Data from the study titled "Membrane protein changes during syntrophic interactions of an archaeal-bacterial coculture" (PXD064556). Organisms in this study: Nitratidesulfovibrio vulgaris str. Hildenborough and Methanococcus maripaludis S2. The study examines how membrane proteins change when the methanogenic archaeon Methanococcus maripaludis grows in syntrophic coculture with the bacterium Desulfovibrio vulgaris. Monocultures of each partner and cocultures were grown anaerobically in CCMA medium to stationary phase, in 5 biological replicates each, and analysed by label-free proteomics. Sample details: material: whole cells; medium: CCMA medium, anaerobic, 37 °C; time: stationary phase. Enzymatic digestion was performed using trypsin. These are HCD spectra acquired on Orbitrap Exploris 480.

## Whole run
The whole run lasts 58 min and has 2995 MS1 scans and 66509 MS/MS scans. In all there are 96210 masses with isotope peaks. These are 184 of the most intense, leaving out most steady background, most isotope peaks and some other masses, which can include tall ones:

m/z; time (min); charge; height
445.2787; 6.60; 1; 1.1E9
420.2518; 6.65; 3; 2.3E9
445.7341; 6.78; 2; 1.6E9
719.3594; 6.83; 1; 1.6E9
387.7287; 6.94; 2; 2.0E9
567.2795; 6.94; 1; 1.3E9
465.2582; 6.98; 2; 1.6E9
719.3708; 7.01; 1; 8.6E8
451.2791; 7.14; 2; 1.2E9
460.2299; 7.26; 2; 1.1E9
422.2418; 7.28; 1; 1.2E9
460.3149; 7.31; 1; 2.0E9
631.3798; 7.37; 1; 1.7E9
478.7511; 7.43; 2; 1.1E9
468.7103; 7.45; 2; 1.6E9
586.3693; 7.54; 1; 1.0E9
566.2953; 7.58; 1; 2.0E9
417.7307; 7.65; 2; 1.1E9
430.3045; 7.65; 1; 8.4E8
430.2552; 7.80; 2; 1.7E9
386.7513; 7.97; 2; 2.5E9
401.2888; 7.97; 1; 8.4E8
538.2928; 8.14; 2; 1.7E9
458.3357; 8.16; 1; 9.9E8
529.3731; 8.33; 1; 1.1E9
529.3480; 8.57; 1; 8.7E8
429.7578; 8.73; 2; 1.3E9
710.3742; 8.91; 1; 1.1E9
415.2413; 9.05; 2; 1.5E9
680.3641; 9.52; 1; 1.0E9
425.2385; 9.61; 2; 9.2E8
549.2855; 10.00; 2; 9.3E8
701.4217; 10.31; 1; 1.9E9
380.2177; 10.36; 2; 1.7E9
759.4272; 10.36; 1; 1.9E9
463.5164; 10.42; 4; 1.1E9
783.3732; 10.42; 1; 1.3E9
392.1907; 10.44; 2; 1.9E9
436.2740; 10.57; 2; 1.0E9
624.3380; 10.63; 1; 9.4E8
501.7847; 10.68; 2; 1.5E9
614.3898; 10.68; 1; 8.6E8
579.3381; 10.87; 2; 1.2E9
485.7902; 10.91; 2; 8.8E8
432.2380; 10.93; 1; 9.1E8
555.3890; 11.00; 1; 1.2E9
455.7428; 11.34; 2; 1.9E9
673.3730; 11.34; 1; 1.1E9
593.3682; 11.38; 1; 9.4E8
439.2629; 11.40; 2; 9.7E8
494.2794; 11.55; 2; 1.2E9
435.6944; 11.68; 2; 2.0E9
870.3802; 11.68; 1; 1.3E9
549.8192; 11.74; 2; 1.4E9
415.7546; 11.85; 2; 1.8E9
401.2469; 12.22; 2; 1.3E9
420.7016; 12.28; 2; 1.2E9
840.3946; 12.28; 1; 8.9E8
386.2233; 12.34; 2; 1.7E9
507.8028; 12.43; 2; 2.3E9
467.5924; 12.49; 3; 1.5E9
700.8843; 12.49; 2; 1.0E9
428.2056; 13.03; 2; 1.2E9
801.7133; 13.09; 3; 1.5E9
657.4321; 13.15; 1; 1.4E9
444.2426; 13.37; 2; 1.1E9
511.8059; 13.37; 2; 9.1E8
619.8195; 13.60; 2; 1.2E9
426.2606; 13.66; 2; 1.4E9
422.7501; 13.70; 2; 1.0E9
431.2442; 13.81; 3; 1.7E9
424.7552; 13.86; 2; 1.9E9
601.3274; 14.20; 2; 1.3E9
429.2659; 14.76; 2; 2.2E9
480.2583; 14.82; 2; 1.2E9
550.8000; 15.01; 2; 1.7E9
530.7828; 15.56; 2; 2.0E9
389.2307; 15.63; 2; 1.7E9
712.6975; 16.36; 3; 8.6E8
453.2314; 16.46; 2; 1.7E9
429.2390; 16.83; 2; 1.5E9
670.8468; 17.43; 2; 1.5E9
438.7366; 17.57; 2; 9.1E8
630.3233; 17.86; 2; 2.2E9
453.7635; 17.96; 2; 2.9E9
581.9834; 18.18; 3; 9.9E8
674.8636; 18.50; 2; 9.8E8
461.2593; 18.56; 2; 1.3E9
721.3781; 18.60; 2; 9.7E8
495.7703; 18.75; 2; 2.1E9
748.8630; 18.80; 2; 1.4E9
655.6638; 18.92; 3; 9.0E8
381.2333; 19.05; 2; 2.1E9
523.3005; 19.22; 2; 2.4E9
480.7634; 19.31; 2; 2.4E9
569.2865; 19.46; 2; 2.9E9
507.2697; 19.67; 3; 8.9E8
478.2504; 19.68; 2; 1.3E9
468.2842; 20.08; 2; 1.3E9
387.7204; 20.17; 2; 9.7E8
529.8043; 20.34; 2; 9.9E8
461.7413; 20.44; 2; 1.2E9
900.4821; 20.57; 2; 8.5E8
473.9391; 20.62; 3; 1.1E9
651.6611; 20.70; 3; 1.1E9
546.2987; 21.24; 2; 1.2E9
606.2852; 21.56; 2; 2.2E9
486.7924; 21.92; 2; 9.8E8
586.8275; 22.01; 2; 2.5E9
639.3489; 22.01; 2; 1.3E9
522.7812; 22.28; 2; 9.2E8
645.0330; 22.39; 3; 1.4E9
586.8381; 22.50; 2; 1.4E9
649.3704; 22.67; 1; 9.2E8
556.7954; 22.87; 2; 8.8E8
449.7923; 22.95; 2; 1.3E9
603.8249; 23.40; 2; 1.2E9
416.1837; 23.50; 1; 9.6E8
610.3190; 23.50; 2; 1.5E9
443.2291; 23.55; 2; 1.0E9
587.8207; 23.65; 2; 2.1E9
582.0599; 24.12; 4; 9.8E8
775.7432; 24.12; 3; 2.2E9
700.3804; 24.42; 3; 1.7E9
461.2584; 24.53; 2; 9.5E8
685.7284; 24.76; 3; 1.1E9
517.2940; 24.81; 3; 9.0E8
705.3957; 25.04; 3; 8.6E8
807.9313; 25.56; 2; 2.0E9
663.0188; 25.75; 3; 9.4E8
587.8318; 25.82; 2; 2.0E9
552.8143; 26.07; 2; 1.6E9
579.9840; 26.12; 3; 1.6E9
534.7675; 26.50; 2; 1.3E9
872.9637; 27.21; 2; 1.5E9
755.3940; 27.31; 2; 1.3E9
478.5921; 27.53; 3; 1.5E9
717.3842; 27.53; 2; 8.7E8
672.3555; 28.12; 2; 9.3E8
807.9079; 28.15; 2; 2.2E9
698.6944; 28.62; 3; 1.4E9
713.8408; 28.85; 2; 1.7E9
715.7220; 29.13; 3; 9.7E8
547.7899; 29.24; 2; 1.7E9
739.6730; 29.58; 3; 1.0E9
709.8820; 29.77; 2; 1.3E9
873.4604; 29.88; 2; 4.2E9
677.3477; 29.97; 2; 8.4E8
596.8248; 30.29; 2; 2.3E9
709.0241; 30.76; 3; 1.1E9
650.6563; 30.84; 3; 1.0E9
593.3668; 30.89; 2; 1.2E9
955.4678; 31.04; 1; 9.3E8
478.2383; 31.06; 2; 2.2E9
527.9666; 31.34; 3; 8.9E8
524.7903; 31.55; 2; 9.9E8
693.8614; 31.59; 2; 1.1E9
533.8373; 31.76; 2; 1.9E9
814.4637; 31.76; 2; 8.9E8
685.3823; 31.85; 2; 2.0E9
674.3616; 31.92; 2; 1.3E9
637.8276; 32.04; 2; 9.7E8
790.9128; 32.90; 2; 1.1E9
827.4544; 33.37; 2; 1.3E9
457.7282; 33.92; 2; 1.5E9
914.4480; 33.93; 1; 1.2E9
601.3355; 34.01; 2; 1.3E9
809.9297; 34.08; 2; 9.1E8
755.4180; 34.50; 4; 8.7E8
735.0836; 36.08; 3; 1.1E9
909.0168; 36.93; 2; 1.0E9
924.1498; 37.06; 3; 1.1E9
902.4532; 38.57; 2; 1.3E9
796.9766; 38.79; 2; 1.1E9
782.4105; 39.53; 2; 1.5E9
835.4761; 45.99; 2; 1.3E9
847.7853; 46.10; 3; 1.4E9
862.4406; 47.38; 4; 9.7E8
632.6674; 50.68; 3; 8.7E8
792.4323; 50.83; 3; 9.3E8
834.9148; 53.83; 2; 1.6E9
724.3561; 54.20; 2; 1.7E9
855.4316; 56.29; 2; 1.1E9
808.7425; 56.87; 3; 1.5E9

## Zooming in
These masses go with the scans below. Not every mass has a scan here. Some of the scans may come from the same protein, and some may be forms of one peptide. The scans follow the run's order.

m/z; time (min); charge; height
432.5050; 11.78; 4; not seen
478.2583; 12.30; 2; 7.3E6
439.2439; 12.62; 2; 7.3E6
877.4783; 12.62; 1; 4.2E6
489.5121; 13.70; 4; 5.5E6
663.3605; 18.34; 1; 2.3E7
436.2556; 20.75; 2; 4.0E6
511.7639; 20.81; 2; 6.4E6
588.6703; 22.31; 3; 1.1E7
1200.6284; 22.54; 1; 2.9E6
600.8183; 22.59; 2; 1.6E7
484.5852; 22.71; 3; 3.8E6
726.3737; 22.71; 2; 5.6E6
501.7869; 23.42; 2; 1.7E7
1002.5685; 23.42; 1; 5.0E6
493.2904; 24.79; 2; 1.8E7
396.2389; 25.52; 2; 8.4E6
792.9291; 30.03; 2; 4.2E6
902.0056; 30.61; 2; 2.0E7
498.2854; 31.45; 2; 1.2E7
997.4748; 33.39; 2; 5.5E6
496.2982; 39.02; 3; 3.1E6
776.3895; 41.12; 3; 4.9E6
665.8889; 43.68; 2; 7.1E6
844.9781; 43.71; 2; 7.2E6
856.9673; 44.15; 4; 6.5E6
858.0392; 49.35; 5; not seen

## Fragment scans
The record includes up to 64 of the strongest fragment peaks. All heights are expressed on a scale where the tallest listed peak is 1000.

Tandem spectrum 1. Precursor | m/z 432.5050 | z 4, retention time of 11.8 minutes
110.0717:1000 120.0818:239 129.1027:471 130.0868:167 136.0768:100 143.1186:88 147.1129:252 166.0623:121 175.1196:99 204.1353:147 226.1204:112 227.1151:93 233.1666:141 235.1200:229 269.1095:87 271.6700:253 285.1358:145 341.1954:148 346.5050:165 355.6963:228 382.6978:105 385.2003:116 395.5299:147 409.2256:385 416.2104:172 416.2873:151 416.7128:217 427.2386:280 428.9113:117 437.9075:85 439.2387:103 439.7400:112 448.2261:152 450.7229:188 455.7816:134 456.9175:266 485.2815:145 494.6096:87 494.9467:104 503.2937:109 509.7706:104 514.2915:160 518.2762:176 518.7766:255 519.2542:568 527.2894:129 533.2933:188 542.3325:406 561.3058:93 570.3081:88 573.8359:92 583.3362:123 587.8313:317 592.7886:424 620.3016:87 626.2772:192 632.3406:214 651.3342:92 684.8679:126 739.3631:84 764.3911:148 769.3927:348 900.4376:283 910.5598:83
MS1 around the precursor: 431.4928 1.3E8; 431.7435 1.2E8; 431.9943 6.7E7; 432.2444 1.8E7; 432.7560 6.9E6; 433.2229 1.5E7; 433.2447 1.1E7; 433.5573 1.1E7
First choice: SRPNKPHPLFHGLVK - 0.99
Peak assignments: 147.11 is y1, 416.29 is y4, 910.56 is y8, 455.78 is y8++, 341.20 is b3, 583.34 is b5, 409.23 is b7++, 514.29 is b9++, 587.83 is b10++, 437.91 is b11+++, 684.87 is b12++, 456.92 is b12+++, 494.61 is b13+++, 129.10 is y1-H2O, 130.09 is y1-NH3, 227.12 is b2-NH3, 110.07 is imm. H, 120.08 is imm. F, 494.95 is b13+++ isotope
Likely interfering peptide: IFHMHEQTVR [z=3] - 175.12 is y1, 503.29 is y4, 632.34 is y5, 769.39 is y6, 900.44 is y7

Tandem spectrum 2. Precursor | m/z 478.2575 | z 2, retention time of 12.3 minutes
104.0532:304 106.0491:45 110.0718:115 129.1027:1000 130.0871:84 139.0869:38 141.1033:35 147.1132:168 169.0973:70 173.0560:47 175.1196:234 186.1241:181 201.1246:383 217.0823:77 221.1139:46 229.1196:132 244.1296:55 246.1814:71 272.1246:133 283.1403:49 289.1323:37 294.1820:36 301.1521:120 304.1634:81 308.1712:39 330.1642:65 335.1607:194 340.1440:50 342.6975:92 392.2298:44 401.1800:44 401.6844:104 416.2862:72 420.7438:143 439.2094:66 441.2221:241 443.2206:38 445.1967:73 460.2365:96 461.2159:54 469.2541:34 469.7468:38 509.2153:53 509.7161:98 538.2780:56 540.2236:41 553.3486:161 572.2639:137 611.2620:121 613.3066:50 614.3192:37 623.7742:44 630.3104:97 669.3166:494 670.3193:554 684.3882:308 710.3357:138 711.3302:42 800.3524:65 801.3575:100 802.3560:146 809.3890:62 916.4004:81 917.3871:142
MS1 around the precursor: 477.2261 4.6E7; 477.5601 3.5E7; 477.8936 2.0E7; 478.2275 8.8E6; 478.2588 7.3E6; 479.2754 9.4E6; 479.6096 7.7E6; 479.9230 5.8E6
First choice: DGVMHAVVK - 0.99
Peak assignments: 147.11 is y1, 246.18 is y2, 416.29 is y4, 553.35 is y5, 684.39 is y6, 342.70 is y6++, 392.23 is y7++, 420.74 is y8++, 173.06 is b2, 272.12 is b3, 540.22 is b5, 611.26 is b6, 710.34 is b7, 129.10 is y1-H2O, 130.09 is y1-NH3, 244.13 is a3, 469.25 is prec-H2O++, 469.75 is prec-NH3++, 308.17 is int. HAV, 340.14 is int. MHA, 104.05 is imm. M, 110.07 is imm. H
Likely interfering peptide: GKDITDMPMHER [z=3] - 175.12 is y1, 186.12 is b2, 301.15 is b3, 304.16 is y2, 441.22 is y3, 572.26 is y4, 630.31 is b6, 669.32 is y5, 800.35 is y6

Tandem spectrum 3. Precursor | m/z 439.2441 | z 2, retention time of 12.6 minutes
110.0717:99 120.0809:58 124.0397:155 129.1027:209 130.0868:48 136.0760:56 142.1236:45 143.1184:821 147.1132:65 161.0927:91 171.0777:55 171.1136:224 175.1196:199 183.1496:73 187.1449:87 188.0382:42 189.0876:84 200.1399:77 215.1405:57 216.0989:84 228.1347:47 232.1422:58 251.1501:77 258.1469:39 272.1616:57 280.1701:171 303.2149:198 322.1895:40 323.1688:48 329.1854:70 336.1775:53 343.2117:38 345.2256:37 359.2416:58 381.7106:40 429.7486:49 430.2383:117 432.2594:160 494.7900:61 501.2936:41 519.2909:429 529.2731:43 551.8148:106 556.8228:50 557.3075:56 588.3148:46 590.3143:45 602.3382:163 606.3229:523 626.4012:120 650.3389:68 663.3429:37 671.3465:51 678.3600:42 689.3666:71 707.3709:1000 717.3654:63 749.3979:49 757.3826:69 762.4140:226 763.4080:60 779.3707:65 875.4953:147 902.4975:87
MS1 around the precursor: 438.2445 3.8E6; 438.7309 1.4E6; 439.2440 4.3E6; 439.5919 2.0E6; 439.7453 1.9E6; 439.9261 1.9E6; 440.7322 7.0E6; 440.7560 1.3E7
First choice: GITSSSLGR - 0.99
Peak assignments: 175.12 is y1, 232.14 is y2, 345.23 is y3, 432.26 is y4, 519.29 is y5, 606.32 is y6, 707.37 is y7, 171.11 is b2, 272.16 is b3, 588.31 is y6-H2O, 689.37 is y7-H2O, 143.12 is a2, 430.24 is prec-H2O++, 161.09 is int. TS-CO, 171.08 is int. TS-H2O, 187.14 is int. IT-CO, 189.09 is int. TS, 215.14 is int. IT, 258.15 is int. SLG

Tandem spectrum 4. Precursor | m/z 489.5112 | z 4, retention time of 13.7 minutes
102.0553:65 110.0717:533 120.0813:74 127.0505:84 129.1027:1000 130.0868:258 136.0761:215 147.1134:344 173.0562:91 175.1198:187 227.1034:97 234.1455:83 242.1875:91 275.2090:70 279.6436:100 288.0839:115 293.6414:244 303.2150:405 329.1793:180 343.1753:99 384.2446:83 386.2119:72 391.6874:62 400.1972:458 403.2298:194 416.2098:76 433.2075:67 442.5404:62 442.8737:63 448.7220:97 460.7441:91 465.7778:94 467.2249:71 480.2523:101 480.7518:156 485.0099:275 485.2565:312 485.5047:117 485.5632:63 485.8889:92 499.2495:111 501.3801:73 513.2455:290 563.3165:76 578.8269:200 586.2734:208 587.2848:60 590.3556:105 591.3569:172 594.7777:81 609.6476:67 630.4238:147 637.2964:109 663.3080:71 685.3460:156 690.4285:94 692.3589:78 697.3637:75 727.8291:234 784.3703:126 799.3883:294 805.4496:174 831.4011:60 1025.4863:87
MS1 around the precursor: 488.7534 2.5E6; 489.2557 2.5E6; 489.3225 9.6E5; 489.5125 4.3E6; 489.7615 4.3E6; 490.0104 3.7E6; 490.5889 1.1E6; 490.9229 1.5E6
First choice: HRYEVNPEYHEILKK - 0.99
Peak assignments: 147.11 is y1, 275.21 is y2, 501.38 is y4, 630.42 is y5, 384.24 is y6++, 465.78 is y7++, 578.83 is y9++, 586.27 is b4, 293.64 is b4++, 685.35 is b5, 343.18 is b5++, 799.39 is b6, 400.20 is b6++, 448.72 is b7++, 1025.49 is b8, 513.25 is b8++, 594.78 is b9++, 663.31 is b10++, 442.54 is b10+++, 727.83 is b11++, 784.37 is b12++, 129.10 is y1-H2O, 130.09 is y1-NH3, 391.69 is b6-NH3++, 485.01 is prec-H2O++++, 485.26 is prec-NH3++++, 227.10 is int. PE, 242.19 is int. LK, 102.06 is imm. E, 110.07 is imm. H, 136.08 is imm. Y, 442.87 is b10+++ isotope, 485.50 is prec-NH3++++ isotope

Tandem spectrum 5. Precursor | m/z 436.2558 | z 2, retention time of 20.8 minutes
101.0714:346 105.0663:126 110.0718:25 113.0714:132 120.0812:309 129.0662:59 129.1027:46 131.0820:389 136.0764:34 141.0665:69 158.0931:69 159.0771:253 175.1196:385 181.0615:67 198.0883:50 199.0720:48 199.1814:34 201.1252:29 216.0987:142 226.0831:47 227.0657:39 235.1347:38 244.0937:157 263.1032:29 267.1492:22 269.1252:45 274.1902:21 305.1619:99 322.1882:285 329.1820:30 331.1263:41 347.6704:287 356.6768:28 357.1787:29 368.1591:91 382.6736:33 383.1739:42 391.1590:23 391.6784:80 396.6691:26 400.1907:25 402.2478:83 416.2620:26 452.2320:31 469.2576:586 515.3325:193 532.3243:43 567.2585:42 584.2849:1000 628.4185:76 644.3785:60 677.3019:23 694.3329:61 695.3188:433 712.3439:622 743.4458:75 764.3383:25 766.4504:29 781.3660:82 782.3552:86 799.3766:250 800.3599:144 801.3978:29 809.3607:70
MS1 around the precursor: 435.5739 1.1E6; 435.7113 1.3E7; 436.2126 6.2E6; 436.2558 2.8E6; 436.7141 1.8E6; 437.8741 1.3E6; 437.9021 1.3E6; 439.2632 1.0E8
First choice: AGDLLQVR - 0.90
Peak assignments: 175.12 is y1, 274.19 is y2, 402.25 is y3, 515.33 is y4, 628.42 is y5, 743.45 is y6, 129.07 is b2, 244.09 is b3, 357.18 is b4, 158.09 is y1-NH3, 226.08 is b3-H2O, 101.07 is a2, 216.10 is a3, 329.18 is a4
Likely interfering peptide: ASQDFFR [z=2] - 159.08 is b2, 322.19 is y2, 469.26 is y3, 584.28 is y4, 712.34 is y5, 799.38 is y6

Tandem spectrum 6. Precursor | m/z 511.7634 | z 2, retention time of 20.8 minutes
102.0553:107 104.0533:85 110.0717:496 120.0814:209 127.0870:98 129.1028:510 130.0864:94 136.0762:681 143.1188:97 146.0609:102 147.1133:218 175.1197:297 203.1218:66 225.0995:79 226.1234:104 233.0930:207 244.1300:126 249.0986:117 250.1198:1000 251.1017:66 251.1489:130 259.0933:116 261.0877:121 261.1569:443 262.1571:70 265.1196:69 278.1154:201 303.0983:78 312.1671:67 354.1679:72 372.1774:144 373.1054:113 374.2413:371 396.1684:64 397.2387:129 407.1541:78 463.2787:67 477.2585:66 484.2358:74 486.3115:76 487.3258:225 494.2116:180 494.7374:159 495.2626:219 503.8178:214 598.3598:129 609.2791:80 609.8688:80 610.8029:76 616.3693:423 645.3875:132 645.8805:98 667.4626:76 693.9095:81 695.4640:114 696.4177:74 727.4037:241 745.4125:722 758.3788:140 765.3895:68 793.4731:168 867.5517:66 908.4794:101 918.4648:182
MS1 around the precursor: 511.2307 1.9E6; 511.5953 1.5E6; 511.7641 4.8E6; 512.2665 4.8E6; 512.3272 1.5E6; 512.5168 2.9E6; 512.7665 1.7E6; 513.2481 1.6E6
First choice: NYEEILNK - 0.99
Peak assignments: 147.11 is y1, 261.16 is y2, 374.24 is y3, 487.33 is y4, 616.37 is y5, 745.41 is y6, 908.48 is y7, 278.12 is b2, 407.15 is b3, 129.10 is y1-H2O, 130.09 is y1-NH3, 244.13 is y2-NH3, 598.36 is y5-H2O, 727.40 is y6-H2O, 261.09 is b2-NH3, 250.12 is a2, 259.09 is int. EE, 354.17 is int. EEI-H2O, 372.18 is int. EEI, 102.06 is imm. E, 136.08 is imm. Y

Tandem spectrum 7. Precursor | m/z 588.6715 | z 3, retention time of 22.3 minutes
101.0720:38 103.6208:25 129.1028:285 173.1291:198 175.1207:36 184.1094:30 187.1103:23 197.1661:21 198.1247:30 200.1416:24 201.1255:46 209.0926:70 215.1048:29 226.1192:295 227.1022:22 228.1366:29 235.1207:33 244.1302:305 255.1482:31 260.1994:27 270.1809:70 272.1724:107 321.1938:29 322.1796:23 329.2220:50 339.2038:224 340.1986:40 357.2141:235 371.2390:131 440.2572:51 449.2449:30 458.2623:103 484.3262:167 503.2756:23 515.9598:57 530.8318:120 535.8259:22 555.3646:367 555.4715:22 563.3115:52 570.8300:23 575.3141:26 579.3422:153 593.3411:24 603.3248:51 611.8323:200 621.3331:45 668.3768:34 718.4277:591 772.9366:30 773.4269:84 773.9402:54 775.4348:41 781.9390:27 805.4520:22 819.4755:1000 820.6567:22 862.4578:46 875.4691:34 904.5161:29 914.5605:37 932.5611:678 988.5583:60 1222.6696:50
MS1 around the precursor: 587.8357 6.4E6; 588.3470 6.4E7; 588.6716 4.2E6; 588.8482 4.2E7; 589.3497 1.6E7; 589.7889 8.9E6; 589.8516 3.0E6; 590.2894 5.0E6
First choice: TVQVIPHITNEIKDR via the M+1 peak - 0.85; else anything else - 0.15
Peak assignments: 175.12 is y1, 875.47 is y7, 988.56 is y8, 563.31 is y9++, 1222.67 is y10, 611.83 is y10++, 668.38 is y11++, 781.94 is y13++, 201.13 is b2, 322.18 is y5-NH3++, 603.32 is y10-NH3++, 772.94 is y13-H2O++, 773.43 is y13-NH3++, 173.13 is a2, 101.07 is imm. Q

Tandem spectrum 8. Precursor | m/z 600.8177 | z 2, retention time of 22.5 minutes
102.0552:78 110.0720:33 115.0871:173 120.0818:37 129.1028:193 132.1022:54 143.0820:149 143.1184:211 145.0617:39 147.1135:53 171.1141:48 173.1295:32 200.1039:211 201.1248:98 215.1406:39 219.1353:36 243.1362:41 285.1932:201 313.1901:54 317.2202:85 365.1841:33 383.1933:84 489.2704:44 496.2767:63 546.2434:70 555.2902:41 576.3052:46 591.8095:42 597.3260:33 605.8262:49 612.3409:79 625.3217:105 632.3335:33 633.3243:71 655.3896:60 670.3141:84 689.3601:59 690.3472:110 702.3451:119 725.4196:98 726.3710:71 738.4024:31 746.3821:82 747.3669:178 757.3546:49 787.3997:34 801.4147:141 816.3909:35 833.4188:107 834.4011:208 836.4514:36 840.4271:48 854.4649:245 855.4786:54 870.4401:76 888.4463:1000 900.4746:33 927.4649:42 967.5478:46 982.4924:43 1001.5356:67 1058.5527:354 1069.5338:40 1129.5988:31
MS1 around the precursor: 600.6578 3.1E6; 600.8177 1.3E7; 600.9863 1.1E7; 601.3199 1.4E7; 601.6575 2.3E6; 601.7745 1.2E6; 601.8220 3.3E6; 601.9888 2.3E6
First choice: AAGISVRPDDSL - 0.99
Peak assignments: 132.10 is y1, 219.14 is y2, 546.24 is y5, 702.35 is y6, 801.41 is y7, 888.45 is y8, 1001.54 is y9, 1058.55 is y10, 1129.60 is y11, 143.08 is b2, 200.10 is b3, 313.19 is b4, 655.39 is b7, 982.49 is b10, 1069.53 is b11, 201.12 is y2-H2O, 870.44 is y8-H2O, 115.09 is a2, 285.19 is a4, 591.81 is prec-H2O++, 143.12 is int. GI-CO, 171.11 is int. GI

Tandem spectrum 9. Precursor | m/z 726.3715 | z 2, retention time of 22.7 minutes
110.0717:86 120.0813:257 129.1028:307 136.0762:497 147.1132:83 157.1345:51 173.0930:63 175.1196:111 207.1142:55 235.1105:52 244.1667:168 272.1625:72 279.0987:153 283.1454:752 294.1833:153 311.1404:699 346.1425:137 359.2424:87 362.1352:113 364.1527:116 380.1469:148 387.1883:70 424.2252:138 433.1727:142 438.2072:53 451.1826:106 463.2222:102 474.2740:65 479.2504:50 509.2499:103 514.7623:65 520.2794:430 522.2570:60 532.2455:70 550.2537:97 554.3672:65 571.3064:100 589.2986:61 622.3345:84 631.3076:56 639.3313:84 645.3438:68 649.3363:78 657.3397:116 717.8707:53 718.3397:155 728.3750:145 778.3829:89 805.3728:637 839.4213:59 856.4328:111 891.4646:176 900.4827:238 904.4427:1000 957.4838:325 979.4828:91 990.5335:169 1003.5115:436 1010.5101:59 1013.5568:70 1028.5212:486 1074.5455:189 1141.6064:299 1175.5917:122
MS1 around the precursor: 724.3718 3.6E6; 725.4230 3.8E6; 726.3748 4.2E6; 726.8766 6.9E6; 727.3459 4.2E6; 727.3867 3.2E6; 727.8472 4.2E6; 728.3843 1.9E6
First choice: YFIATQAHPEFK - 0.99
Peak assignments: 147.11 is y1, 294.18 is y2, 520.28 is y4, 657.34 is y5, 728.38 is y6, 856.43 is y7, 957.48 is y8, 479.25 is y8++, 1028.52 is y9, 514.76 is y9++, 1141.61 is y10, 571.31 is y10++, 311.14 is b2, 424.23 is b3, 129.10 is y1-H2O, 639.33 is y5-H2O, 1010.51 is y9-H2O, 778.38 is b7-NH3, 283.15 is a2, 173.09 is int. AT, 110.07 is imm. H, 120.08 is imm. F, 136.08 is imm. Y

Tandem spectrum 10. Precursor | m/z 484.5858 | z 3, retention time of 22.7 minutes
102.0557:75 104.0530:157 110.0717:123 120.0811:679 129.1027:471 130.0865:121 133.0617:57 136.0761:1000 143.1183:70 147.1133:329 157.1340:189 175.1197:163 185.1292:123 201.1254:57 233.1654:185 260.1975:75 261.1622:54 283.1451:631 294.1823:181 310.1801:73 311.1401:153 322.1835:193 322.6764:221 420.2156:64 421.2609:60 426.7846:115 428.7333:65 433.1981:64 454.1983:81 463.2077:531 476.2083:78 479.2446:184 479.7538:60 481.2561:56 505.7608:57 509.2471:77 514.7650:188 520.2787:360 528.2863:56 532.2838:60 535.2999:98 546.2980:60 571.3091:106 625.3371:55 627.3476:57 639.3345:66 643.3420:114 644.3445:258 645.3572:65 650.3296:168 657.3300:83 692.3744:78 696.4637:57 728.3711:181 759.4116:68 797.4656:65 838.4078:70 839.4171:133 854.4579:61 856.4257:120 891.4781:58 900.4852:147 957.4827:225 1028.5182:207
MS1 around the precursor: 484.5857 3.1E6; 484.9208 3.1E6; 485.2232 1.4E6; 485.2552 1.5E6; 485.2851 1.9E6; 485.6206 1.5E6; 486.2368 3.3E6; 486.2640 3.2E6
The same neutral mass as scan 9, in a different charge state and at about the same time. Recurring here: that scan's y2, y4, y6, y8, y8++, y9, y9++ and y10++.
First choice: YFIATQAHPEFK - 0.99
Peak assignments: 147.11 is y1, 294.18 is y2, 520.28 is y4, 728.37 is y6, 957.48 is y8, 479.24 is y8++, 1028.52 is y9, 514.77 is y9++, 571.31 is y10++, 311.14 is b2, 129.10 is y1-H2O, 130.09 is y1-NH3, 505.76 is y9-H2O++, 283.15 is a2, 157.13 is int. IA-CO, 185.13 is int. IA, 233.17 is int. FI-CO, 261.16 is int. FI, 102.06 is imm. E, 110.07 is imm. H, 120.08 is imm. F, 136.08 is imm. Y

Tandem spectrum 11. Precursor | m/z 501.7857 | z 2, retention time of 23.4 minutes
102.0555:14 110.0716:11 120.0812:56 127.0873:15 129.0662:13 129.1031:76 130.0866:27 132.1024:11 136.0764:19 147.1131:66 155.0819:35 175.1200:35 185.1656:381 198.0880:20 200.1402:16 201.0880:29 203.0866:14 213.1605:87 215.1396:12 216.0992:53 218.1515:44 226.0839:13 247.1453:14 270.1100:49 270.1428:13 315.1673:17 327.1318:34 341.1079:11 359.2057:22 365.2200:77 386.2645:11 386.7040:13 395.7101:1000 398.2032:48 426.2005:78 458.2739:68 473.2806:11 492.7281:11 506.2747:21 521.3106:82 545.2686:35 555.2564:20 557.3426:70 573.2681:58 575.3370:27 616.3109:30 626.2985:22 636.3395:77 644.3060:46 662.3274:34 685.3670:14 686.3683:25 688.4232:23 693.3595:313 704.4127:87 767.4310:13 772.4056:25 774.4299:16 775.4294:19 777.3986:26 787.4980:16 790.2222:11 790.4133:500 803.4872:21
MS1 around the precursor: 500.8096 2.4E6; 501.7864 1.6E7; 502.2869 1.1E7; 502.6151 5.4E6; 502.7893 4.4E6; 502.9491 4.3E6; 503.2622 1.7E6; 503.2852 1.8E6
First choice: LVPGDGVFAK - 0.99
Peak assignments: 147.11 is y1, 218.15 is y2, 365.22 is y3, 521.31 is y5, 636.34 is y6, 693.36 is y7, 790.41 is y8, 395.71 is y8++, 213.16 is b2, 129.10 is y1-H2O, 130.09 is y1-NH3, 200.14 is y2-H2O, 772.41 is y8-H2O, 386.70 is y8-H2O++, 185.17 is a2, 127.09 is int. PG-CO, 155.08 is int. PG, 247.15 is int. VF, 270.11 is int. PGD, 327.13 is int. PGDG, 426.20 is int. PGDGV, 573.27 is int. PGDGVF, 120.08 is imm. F
Likely interfering peptide: EAVFVVSPR [z=2] - 175.12 is y1, 201.09 is b2, 359.21 is y3, 458.27 is y4, 557.34 is y5, 704.41 is y6

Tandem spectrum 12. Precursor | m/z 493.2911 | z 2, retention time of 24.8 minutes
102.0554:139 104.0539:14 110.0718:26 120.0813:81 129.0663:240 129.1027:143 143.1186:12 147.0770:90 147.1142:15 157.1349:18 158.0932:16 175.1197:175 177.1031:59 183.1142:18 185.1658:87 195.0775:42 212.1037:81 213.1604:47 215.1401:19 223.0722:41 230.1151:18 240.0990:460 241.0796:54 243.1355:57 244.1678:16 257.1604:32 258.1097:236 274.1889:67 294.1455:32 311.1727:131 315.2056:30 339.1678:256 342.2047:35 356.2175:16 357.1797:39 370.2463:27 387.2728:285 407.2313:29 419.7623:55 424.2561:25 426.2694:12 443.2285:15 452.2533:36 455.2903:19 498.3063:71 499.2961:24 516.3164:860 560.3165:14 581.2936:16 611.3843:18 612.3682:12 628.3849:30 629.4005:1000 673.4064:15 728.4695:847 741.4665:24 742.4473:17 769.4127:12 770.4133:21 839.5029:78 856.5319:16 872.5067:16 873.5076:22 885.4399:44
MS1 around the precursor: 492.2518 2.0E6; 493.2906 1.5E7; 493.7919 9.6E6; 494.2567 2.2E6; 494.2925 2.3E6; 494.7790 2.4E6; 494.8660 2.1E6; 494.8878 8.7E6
First choice: EQVIELVR - 0.99
Peak assignments: 175.12 is y1, 274.19 is y2, 387.27 is y3, 516.32 is y4, 629.40 is y5, 315.21 is y5++, 728.47 is y6, 856.53 is y7, 258.11 is b2, 357.18 is b3, 158.09 is y1-NH3, 257.16 is y2-NH3, 370.25 is y3-NH3, 498.31 is y4-H2O, 611.38 is y5-H2O, 612.37 is y5-NH3, 839.50 is y7-NH3, 419.76 is y7-H2O++, 240.10 is b2-H2O, 339.17 is b3-H2O, 452.25 is b4-H2O, 581.29 is b5-H2O, 102.06 is a1, 230.12 is a2, 185.17 is int. VI-CO, 213.16 is int. VI, 215.14 is int. IE-CO, 243.14 is int. IE, 342.20 is int. VIE, 356.22 is int. IEL, 455.29 is int. VIEL

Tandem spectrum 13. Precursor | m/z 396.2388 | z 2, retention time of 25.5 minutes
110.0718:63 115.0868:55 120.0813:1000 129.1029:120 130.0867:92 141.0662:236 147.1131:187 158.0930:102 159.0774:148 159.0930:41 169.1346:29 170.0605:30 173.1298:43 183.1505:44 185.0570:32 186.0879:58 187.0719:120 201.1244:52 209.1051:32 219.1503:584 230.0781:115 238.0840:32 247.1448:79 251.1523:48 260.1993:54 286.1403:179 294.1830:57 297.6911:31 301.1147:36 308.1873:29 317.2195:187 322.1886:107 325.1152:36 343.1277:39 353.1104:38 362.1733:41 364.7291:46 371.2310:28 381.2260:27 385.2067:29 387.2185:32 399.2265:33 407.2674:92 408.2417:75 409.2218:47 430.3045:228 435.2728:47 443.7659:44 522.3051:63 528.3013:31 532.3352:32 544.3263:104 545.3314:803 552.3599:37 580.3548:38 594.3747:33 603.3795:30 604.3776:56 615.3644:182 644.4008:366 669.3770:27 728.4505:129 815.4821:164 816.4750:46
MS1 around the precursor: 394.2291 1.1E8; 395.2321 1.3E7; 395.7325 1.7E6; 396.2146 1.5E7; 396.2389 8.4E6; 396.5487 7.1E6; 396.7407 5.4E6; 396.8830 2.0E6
First choice: FVDIGLK - 0.99
Peak assignments: 147.11 is y1, 260.20 is y2, 317.22 is y3, 430.30 is y4, 545.33 is y5, 644.40 is y6, 247.14 is b2, 362.17 is b3, 129.10 is y1-H2O, 130.09 is y1-NH3, 528.30 is y5-NH3, 219.15 is a2, 286.14 is int. DIG, 385.21 is int. VDIG, 399.23 is int. DIGL, 120.08 is imm. F
Likely interfering peptide: ADNASLAHLFK [z=3] - 187.07 is b2, 294.18 is y2, 301.11 is b3, 407.27 is y3, 544.33 is y4, 615.36 is y5, 728.45 is y6, 815.48 is y7

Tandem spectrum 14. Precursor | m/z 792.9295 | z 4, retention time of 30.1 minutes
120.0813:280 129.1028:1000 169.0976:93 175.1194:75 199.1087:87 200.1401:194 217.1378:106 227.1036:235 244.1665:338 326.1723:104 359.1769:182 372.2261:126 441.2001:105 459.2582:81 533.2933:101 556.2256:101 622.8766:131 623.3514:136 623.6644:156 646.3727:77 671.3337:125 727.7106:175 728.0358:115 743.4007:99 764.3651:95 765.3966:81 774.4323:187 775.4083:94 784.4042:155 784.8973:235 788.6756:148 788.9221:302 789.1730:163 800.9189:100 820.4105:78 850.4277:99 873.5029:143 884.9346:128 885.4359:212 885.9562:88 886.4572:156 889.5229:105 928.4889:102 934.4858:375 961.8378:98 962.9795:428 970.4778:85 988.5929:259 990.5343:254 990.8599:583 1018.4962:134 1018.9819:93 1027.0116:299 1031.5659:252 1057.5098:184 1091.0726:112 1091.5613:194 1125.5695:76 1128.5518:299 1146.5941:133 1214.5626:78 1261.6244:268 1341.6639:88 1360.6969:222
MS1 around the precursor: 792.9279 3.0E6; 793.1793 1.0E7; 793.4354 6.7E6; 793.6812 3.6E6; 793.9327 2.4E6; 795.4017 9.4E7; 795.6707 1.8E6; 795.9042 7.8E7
First choice: unassigned

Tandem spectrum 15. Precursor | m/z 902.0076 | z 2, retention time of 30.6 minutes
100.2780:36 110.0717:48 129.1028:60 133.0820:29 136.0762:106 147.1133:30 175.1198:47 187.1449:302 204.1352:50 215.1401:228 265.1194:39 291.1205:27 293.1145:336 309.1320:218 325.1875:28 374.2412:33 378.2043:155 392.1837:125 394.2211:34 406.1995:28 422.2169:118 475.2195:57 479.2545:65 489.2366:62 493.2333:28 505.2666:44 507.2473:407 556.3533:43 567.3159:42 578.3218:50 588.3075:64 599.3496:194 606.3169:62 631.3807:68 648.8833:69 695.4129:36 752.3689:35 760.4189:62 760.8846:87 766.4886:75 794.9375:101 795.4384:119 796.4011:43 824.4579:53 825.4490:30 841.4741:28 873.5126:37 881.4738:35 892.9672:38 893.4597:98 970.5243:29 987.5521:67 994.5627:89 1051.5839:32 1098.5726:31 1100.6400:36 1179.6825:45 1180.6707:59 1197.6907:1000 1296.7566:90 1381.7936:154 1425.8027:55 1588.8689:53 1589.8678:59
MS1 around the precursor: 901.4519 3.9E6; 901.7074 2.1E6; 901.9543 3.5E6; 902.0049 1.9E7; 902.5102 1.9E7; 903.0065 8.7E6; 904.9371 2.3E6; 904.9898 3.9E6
First choice: TIYEVPLNLEKEGLGK - 0.50; else TIYEVPLNLEKEGIGK - 0.50
Peak assignments under the best match: 147.11 is y1, 204.14 is y2, 374.24 is y4, 631.38 is y6, 760.42 is y7, 873.51 is y8, 987.55 is y9, 1100.64 is y10, 1197.69 is y11, 599.35 is y11++, 1296.76 is y12, 648.88 is y12++, 1425.80 is y13, 1588.87 is y14, 794.94 is y14++, 215.14 is b2, 378.20 is b3, 507.25 is b4, 606.32 is b5, 129.10 is y1-H2O, 970.52 is y9-NH3, 1179.68 is y11-H2O, 1180.67 is y11-NH3, 489.24 is b4-H2O, 588.31 is b5-H2O, 187.14 is a2, 479.25 is a4, 578.32 is a5, 265.12 is int. YE-CO, 293.11 is int. YE, 325.19 is int. PLN, 392.18 is int. YEV, 406.20 is int. IYE, 505.27 is int. IYEV, 567.32 is int. PLNLE, 695.41 is int. PLNLEK, 136.08 is imm. Y, 795.44 is y14++ isotope, 1589.87 is y14 isotope

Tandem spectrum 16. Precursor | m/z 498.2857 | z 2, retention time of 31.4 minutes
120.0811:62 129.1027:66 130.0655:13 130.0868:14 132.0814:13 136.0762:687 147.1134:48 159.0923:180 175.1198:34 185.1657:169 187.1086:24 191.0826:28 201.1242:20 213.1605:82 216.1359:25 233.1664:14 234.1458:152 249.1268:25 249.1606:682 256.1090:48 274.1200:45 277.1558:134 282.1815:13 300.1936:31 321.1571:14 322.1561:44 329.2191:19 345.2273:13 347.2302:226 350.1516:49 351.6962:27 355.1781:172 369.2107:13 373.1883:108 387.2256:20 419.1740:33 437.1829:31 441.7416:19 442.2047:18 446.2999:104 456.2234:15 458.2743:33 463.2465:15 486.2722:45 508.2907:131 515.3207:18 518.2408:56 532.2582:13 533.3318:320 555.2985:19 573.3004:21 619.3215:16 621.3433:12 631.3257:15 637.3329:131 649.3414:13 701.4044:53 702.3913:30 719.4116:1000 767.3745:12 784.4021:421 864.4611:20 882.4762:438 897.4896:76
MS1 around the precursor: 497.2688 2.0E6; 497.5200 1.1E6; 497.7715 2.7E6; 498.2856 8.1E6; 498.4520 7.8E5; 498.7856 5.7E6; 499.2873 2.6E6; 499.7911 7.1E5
First choice: IYWSVLSK - 0.99
Peak assignments: 147.11 is y1, 234.15 is y2, 347.23 is y3, 446.30 is y4, 533.33 is y5, 719.41 is y6, 882.48 is y7, 441.74 is y7++, 277.16 is b2, 649.34 is b5, 129.10 is y1-H2O, 130.09 is y1-NH3, 216.14 is y2-H2O, 329.22 is y3-H2O, 515.32 is y5-H2O, 701.40 is y6-H2O, 702.39 is y6-NH3, 351.70 is y6-NH3++, 864.46 is y7-H2O, 532.26 is b4-H2O, 631.33 is b5-H2O, 249.16 is a2, 621.34 is a5, 185.17 is int. VL-CO, 187.11 is int. SV, 201.12 is int. LS, 213.16 is int. VL, 256.11 is int. WS-H2O, 274.12 is int. WS, 282.18 is int. SVL-H2O, 300.19 is int. SVL, 322.16 is int. YW-CO, 350.15 is int. YW, 355.18 is int. WSV-H2O, 373.19 is int. WSV, 387.23 is int. SVLS, 419.17 is int. YWS-H2O, 437.18 is int. YWS, 486.27 is int. WSVL, 136.08 is imm. Y, 159.09 is imm. W

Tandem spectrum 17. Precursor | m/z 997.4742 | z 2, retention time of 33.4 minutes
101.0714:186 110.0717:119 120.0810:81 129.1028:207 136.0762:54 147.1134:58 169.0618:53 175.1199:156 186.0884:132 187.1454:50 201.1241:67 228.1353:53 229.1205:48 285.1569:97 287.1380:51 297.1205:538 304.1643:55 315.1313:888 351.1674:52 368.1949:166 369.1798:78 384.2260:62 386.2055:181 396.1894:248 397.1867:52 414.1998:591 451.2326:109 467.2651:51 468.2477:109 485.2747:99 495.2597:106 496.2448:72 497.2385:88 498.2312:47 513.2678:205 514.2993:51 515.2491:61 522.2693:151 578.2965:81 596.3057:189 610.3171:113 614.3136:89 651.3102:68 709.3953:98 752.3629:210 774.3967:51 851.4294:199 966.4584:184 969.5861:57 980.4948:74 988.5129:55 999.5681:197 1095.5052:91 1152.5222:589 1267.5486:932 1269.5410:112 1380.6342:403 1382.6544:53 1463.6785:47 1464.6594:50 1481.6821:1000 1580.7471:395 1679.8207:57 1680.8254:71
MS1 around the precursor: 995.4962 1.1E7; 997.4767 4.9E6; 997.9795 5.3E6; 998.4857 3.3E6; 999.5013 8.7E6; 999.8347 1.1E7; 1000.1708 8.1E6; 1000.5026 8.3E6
First choice: EGQVVTIDGEDVTEAFER - 0.99
Peak assignments: 175.12 is y1, 304.16 is y2, 451.23 is y3, 522.27 is y4, 651.31 is y5, 752.36 is y6, 851.43 is y7, 966.46 is y8, 1095.51 is y9, 1152.52 is y10, 1267.55 is y11, 1380.63 is y12, 1481.68 is y13, 1580.75 is y14, 1679.82 is y15, 315.13 is b3, 414.20 is b4, 513.27 is b5, 614.31 is b6, 1463.68 is y13-H2O, 1464.66 is y13-NH3, 169.06 is b2-H2O, 297.12 is b3-H2O, 396.19 is b4-H2O, 495.26 is b5-H2O, 496.24 is b5-NH3, 596.31 is b6-H2O, 709.40 is b7-H2O, 287.14 is a3, 386.21 is a4, 485.27 is a5, 186.09 is int. GQ, 201.12 is int. VT, 228.14 is int. QV, 229.12 is int. ID, 285.16 is int. GQV, 384.23 is int. GQVV, 101.07 is imm. Q, 120.08 is imm. F, 1680.83 is y15 isotope

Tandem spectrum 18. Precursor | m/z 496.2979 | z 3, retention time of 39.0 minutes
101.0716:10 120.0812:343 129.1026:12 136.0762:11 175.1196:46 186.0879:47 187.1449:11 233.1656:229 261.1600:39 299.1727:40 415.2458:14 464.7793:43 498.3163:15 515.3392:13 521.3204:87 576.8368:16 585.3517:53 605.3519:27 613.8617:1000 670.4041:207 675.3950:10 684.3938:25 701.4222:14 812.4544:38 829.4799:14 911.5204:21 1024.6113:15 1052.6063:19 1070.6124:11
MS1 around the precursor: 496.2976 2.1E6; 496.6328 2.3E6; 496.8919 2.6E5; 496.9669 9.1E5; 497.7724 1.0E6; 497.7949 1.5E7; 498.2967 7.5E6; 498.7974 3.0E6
First choice: FLGQLVQWAIRR - 0.99
Peak assignments: 175.12 is y1, 515.34 is y4, 701.42 is y5, 829.48 is y6, 415.25 is y6++, 464.78 is y7++, 521.32 is y8++, 585.35 is y9++, 613.86 is y10++, 670.40 is y11++, 261.16 is b2, 498.32 is y4-NH3, 684.39 is y5-NH3, 812.45 is y6-NH3, 911.52 is y7-NH3, 1024.61 is y8-NH3, 576.84 is y9-NH3++, 605.35 is y10-NH3++, 233.17 is a2, 186.09 is int. GQ, 299.17 is int. LGQ, 101.07 is imm. Q, 120.08 is imm. F

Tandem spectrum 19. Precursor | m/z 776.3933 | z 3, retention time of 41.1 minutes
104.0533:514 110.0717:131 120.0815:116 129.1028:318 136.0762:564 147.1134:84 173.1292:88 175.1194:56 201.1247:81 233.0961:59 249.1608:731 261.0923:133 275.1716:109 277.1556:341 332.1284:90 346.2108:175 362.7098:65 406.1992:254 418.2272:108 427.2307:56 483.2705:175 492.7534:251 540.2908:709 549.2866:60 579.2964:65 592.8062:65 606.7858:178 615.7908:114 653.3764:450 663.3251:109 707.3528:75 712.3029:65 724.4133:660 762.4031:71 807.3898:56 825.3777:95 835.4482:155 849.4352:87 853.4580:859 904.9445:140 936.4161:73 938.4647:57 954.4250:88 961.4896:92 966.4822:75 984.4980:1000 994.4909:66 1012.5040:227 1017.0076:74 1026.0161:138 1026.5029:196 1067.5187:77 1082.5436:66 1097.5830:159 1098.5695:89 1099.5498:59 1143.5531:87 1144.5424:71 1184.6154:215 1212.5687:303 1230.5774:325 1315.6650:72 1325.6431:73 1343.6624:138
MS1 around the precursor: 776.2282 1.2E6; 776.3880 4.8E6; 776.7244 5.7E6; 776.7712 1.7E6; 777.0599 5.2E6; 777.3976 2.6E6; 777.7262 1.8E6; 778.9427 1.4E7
First choice: YIELKDSYMSIMEALGHAGAK - 0.99
Peak assignments: 147.11 is y1, 275.17 is y3, 346.21 is y4, 483.27 is y5, 540.29 is y6, 653.38 is y7, 724.41 is y8, 362.71 is y8++, 853.46 is y9, 427.23 is y9++, 984.50 is y10, 492.75 is y10++, 1097.58 is y11, 1184.62 is y12, 592.81 is y12++, 1315.67 is y13, 904.94 is y17++, 961.49 is y18++, 1026.02 is y19++, 1082.54 is y20++, 277.16 is b2, 406.20 is b3, 762.40 is b6, 849.44 is b7, 1012.50 is b8, 1143.55 is b9, 1230.58 is b10, 615.79 is b10++, 1343.66 is b11, 129.10 is y1-H2O, 201.12 is y2-NH3, 835.45 is y9-H2O, 418.23 is y9-H2O++, 966.48 is y10-H2O, 1017.01 is y19-H2O++, 994.49 is b8-H2O, 1212.57 is b10-H2O, 606.79 is b10-H2O++, 1325.64 is b11-H2O, 663.33 is b11-H2O++, 249.16 is a2, 233.10 is int. ME-CO, 261.09 is int. ME, 332.13 is int. MEA, 104.05 is imm. M, 110.07 is imm. H, 136.08 is imm. Y

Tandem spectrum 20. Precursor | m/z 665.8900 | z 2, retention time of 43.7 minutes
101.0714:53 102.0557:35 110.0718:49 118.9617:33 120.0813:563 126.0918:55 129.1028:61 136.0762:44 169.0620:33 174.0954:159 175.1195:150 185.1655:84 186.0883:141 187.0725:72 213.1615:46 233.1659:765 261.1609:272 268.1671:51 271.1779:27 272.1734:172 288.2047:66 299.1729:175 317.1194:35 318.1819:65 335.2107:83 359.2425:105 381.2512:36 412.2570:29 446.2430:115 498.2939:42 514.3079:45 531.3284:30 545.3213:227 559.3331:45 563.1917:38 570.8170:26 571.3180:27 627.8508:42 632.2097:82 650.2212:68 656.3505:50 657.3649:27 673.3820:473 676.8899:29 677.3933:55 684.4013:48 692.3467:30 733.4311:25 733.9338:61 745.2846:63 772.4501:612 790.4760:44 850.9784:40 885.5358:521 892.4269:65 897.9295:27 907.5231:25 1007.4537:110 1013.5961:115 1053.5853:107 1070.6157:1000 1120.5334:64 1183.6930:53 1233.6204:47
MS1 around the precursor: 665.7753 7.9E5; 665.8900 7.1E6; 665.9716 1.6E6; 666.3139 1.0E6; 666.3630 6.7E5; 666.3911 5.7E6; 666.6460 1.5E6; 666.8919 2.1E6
Relative to scan 18, the neutral mass is about 156.11 Da lighter. The peaks in common include that scan's b2 and y1. Moved by the same mass: that scan's y4 to 359.24 (y3 here), y5 to 545.32 (y4 here), y6 to 673.38 (y5 here).
First choice: FLGQLVQWAIR - 0.99
Peak assignments: 175.12 is y1, 288.20 is y2, 359.24 is y3, 545.32 is y4, 673.38 is y5, 772.45 is y6, 885.54 is y7, 1013.60 is y8, 1070.62 is y9, 1183.69 is y10, 261.16 is b2, 318.18 is b3, 446.24 is b4, 559.33 is b5, 271.18 is y2-NH3, 656.35 is y5-NH3, 1053.59 is y9-NH3, 233.17 is a2, 531.33 is a5, 185.17 is int. LV-CO, 186.09 is int. GQ, 213.16 is int. LV, 299.17 is int. LGQ, 412.26 is int. LGQL, 101.07 is imm. Q, 120.08 is imm. F

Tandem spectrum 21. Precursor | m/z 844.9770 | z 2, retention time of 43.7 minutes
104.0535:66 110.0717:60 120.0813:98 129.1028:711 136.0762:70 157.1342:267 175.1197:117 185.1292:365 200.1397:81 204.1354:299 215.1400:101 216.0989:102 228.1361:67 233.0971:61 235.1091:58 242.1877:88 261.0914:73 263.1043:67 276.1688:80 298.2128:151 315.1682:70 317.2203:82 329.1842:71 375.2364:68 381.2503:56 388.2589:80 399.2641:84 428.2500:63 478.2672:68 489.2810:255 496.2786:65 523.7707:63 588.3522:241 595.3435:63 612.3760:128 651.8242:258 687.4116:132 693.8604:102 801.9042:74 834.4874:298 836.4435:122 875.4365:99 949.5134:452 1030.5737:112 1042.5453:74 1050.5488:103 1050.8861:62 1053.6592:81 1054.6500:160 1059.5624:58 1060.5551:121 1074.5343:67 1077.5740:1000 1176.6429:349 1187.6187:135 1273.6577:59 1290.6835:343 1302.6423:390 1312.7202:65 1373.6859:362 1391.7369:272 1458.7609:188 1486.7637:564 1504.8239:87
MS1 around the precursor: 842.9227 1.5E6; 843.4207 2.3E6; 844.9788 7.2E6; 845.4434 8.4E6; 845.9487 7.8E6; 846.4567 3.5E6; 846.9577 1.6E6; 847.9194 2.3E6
First choice: AILTNVQDFVVNVTR - 0.99
Peak assignments: 175.12 is y1, 276.17 is y2, 375.24 is y3, 489.28 is y4, 588.35 is y5, 687.41 is y6, 834.49 is y7, 949.51 is y8, 1077.57 is y9, 1176.64 is y10, 1290.68 is y11, 1391.74 is y12, 1504.82 is y13, 185.13 is b2, 298.21 is b3, 399.26 is b4, 612.38 is b6, 1059.56 is y9-H2O, 1060.56 is y9-NH3, 1273.66 is y11-NH3, 381.25 is b4-H2O, 496.28 is b5-NH3, 595.34 is b6-NH3, 157.13 is a2, 200.14 is int. VQ-CO, 215.14 is int. LT, 216.10 is int. TN, 228.14 is int. VQ, 235.11 is int. DF-CO, 263.10 is int. DF, 315.17 is int. TNV, 329.18 is int. LTN, 428.25 is int. LTNV, 120.08 is imm. F

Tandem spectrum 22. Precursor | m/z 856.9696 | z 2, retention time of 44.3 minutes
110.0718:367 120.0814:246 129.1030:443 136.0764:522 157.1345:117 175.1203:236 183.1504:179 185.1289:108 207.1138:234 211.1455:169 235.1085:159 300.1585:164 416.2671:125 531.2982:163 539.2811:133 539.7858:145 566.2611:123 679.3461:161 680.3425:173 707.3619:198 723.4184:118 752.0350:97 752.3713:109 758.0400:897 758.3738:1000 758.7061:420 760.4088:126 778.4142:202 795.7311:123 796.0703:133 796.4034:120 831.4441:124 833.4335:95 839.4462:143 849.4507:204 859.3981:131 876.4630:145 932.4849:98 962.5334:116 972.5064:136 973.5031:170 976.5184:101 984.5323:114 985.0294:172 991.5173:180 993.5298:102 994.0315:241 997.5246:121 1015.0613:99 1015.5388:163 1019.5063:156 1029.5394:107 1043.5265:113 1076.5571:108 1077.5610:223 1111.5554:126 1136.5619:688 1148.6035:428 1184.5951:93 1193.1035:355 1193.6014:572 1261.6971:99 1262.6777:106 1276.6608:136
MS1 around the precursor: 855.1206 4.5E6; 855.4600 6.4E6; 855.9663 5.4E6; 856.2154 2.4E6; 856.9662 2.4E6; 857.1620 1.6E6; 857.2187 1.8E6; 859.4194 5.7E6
First choice: unknown

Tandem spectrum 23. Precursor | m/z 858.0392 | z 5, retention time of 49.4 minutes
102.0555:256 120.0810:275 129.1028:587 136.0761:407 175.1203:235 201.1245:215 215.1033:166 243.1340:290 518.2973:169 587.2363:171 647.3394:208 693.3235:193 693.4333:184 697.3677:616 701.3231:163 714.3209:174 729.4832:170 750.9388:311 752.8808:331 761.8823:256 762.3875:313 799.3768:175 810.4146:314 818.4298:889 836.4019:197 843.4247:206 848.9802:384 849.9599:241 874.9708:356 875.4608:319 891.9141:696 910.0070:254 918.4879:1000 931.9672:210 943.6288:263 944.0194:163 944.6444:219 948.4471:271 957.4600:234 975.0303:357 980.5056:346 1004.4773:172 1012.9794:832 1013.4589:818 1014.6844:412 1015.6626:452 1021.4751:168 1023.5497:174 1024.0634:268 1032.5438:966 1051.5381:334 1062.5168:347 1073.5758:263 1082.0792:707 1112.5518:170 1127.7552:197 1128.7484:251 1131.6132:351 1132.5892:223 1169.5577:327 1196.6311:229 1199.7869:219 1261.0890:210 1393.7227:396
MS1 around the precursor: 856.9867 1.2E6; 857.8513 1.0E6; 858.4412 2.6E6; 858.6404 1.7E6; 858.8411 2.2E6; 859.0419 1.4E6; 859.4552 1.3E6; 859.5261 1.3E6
First choice: unassigned

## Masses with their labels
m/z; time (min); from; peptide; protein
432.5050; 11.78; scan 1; SRPNKPHPLFHGLVK; pyrG
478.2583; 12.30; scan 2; DGVMHAVVK; Arginine dihydrolase ArgZ/ArgE-like C-terminal second subdomain domain-containing protein (Q726A5)
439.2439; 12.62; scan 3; GITSSSLGR; pyrG
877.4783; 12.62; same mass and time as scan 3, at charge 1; GITSSSLGR; pyrG
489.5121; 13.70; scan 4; HRYEVNPEYHEILKK; pyrG
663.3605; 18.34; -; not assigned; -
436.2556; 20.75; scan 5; AGDLLQVR; -
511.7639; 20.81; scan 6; NYEEILNK; pyrG
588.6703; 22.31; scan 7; TVQVIPHITNEIKDR via the M+1 peak; pyrG
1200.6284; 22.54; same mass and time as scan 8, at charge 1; AAGISVRPDDSL; Uncharacterized protein (Q72G24)
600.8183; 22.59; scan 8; AAGISVRPDDSL; Uncharacterized protein (Q72G24)
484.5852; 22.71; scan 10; YFIATQAHPEFK; pyrG
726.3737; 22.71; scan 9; YFIATQAHPEFK; pyrG
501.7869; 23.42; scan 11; LVPGDGVFAK; Uncharacterized protein (Q72G24)
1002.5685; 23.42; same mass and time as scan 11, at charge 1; LVPGDGVFAK; Uncharacterized protein (Q72G24)
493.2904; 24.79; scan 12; EQVIELVR; Uncharacterized protein (Q72G24)
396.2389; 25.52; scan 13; FVDIGLK; pyrG
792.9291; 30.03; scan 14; not assigned; -
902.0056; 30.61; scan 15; TIYEVPLNLEKEGLGK (I or L uncertain); pyrG
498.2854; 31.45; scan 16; IYWSVLSK; pyrG
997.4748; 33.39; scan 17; EGQVVTIDGEDVTEAFER; Uncharacterized protein (Q72G24)
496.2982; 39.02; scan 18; FLGQLVQWAIRR; AMMECR1 domain-containing protein (Q72E40)
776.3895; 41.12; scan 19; YIELKDSYMSIMEALGHAGAK; pyrG
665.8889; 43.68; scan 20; FLGQLVQWAIR; AMMECR1 domain-containing protein (Q72E40)
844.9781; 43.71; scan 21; AILTNVQDFVVNVTR; Arginine dihydrolase ArgZ/ArgE-like C-terminal second subdomain domain-containing protein (Q726A5)
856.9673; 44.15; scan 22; not assigned; -
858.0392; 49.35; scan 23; not assigned; -

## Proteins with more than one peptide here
- Scans 1, 3, 4, 6, 7, 9, 10, 13, 15, 16 and 19: 10 peptides of CTP synthase (pyrG, Q6LYU4, Methanococcus maripaludis). These scans cover residues 17-25, 77-83, 93-100, 110-124, 241-256, 296-316, 335-342, 463-477 and 502-528 of its 533 residues.
- Scans 2 and 21: 2 peptides of Arginine dihydrolase ArgZ/ArgE-like C-terminal second subdomain domain-containing protein (DVU_3268, Q726A5, Nitratidesulfovibrio vulgaris). These scans cover residues 278-286 and 382-396 of its 420 residues.
- Scans 8, 11, 12 and 17: 4 peptides of Uncharacterized protein (DVU_0037, Q72G24, Nitratidesulfovibrio vulgaris). These scans cover residues 24-31, 57-74, 114-123 and 127-138 of its 138 residues.
- Scans 18 and 20: 2 peptides of AMMECR1 domain-containing protein (DVU_0739, Q72E40, Nitratidesulfovibrio vulgaris). These scans cover residues 15-26 of its 190 residues.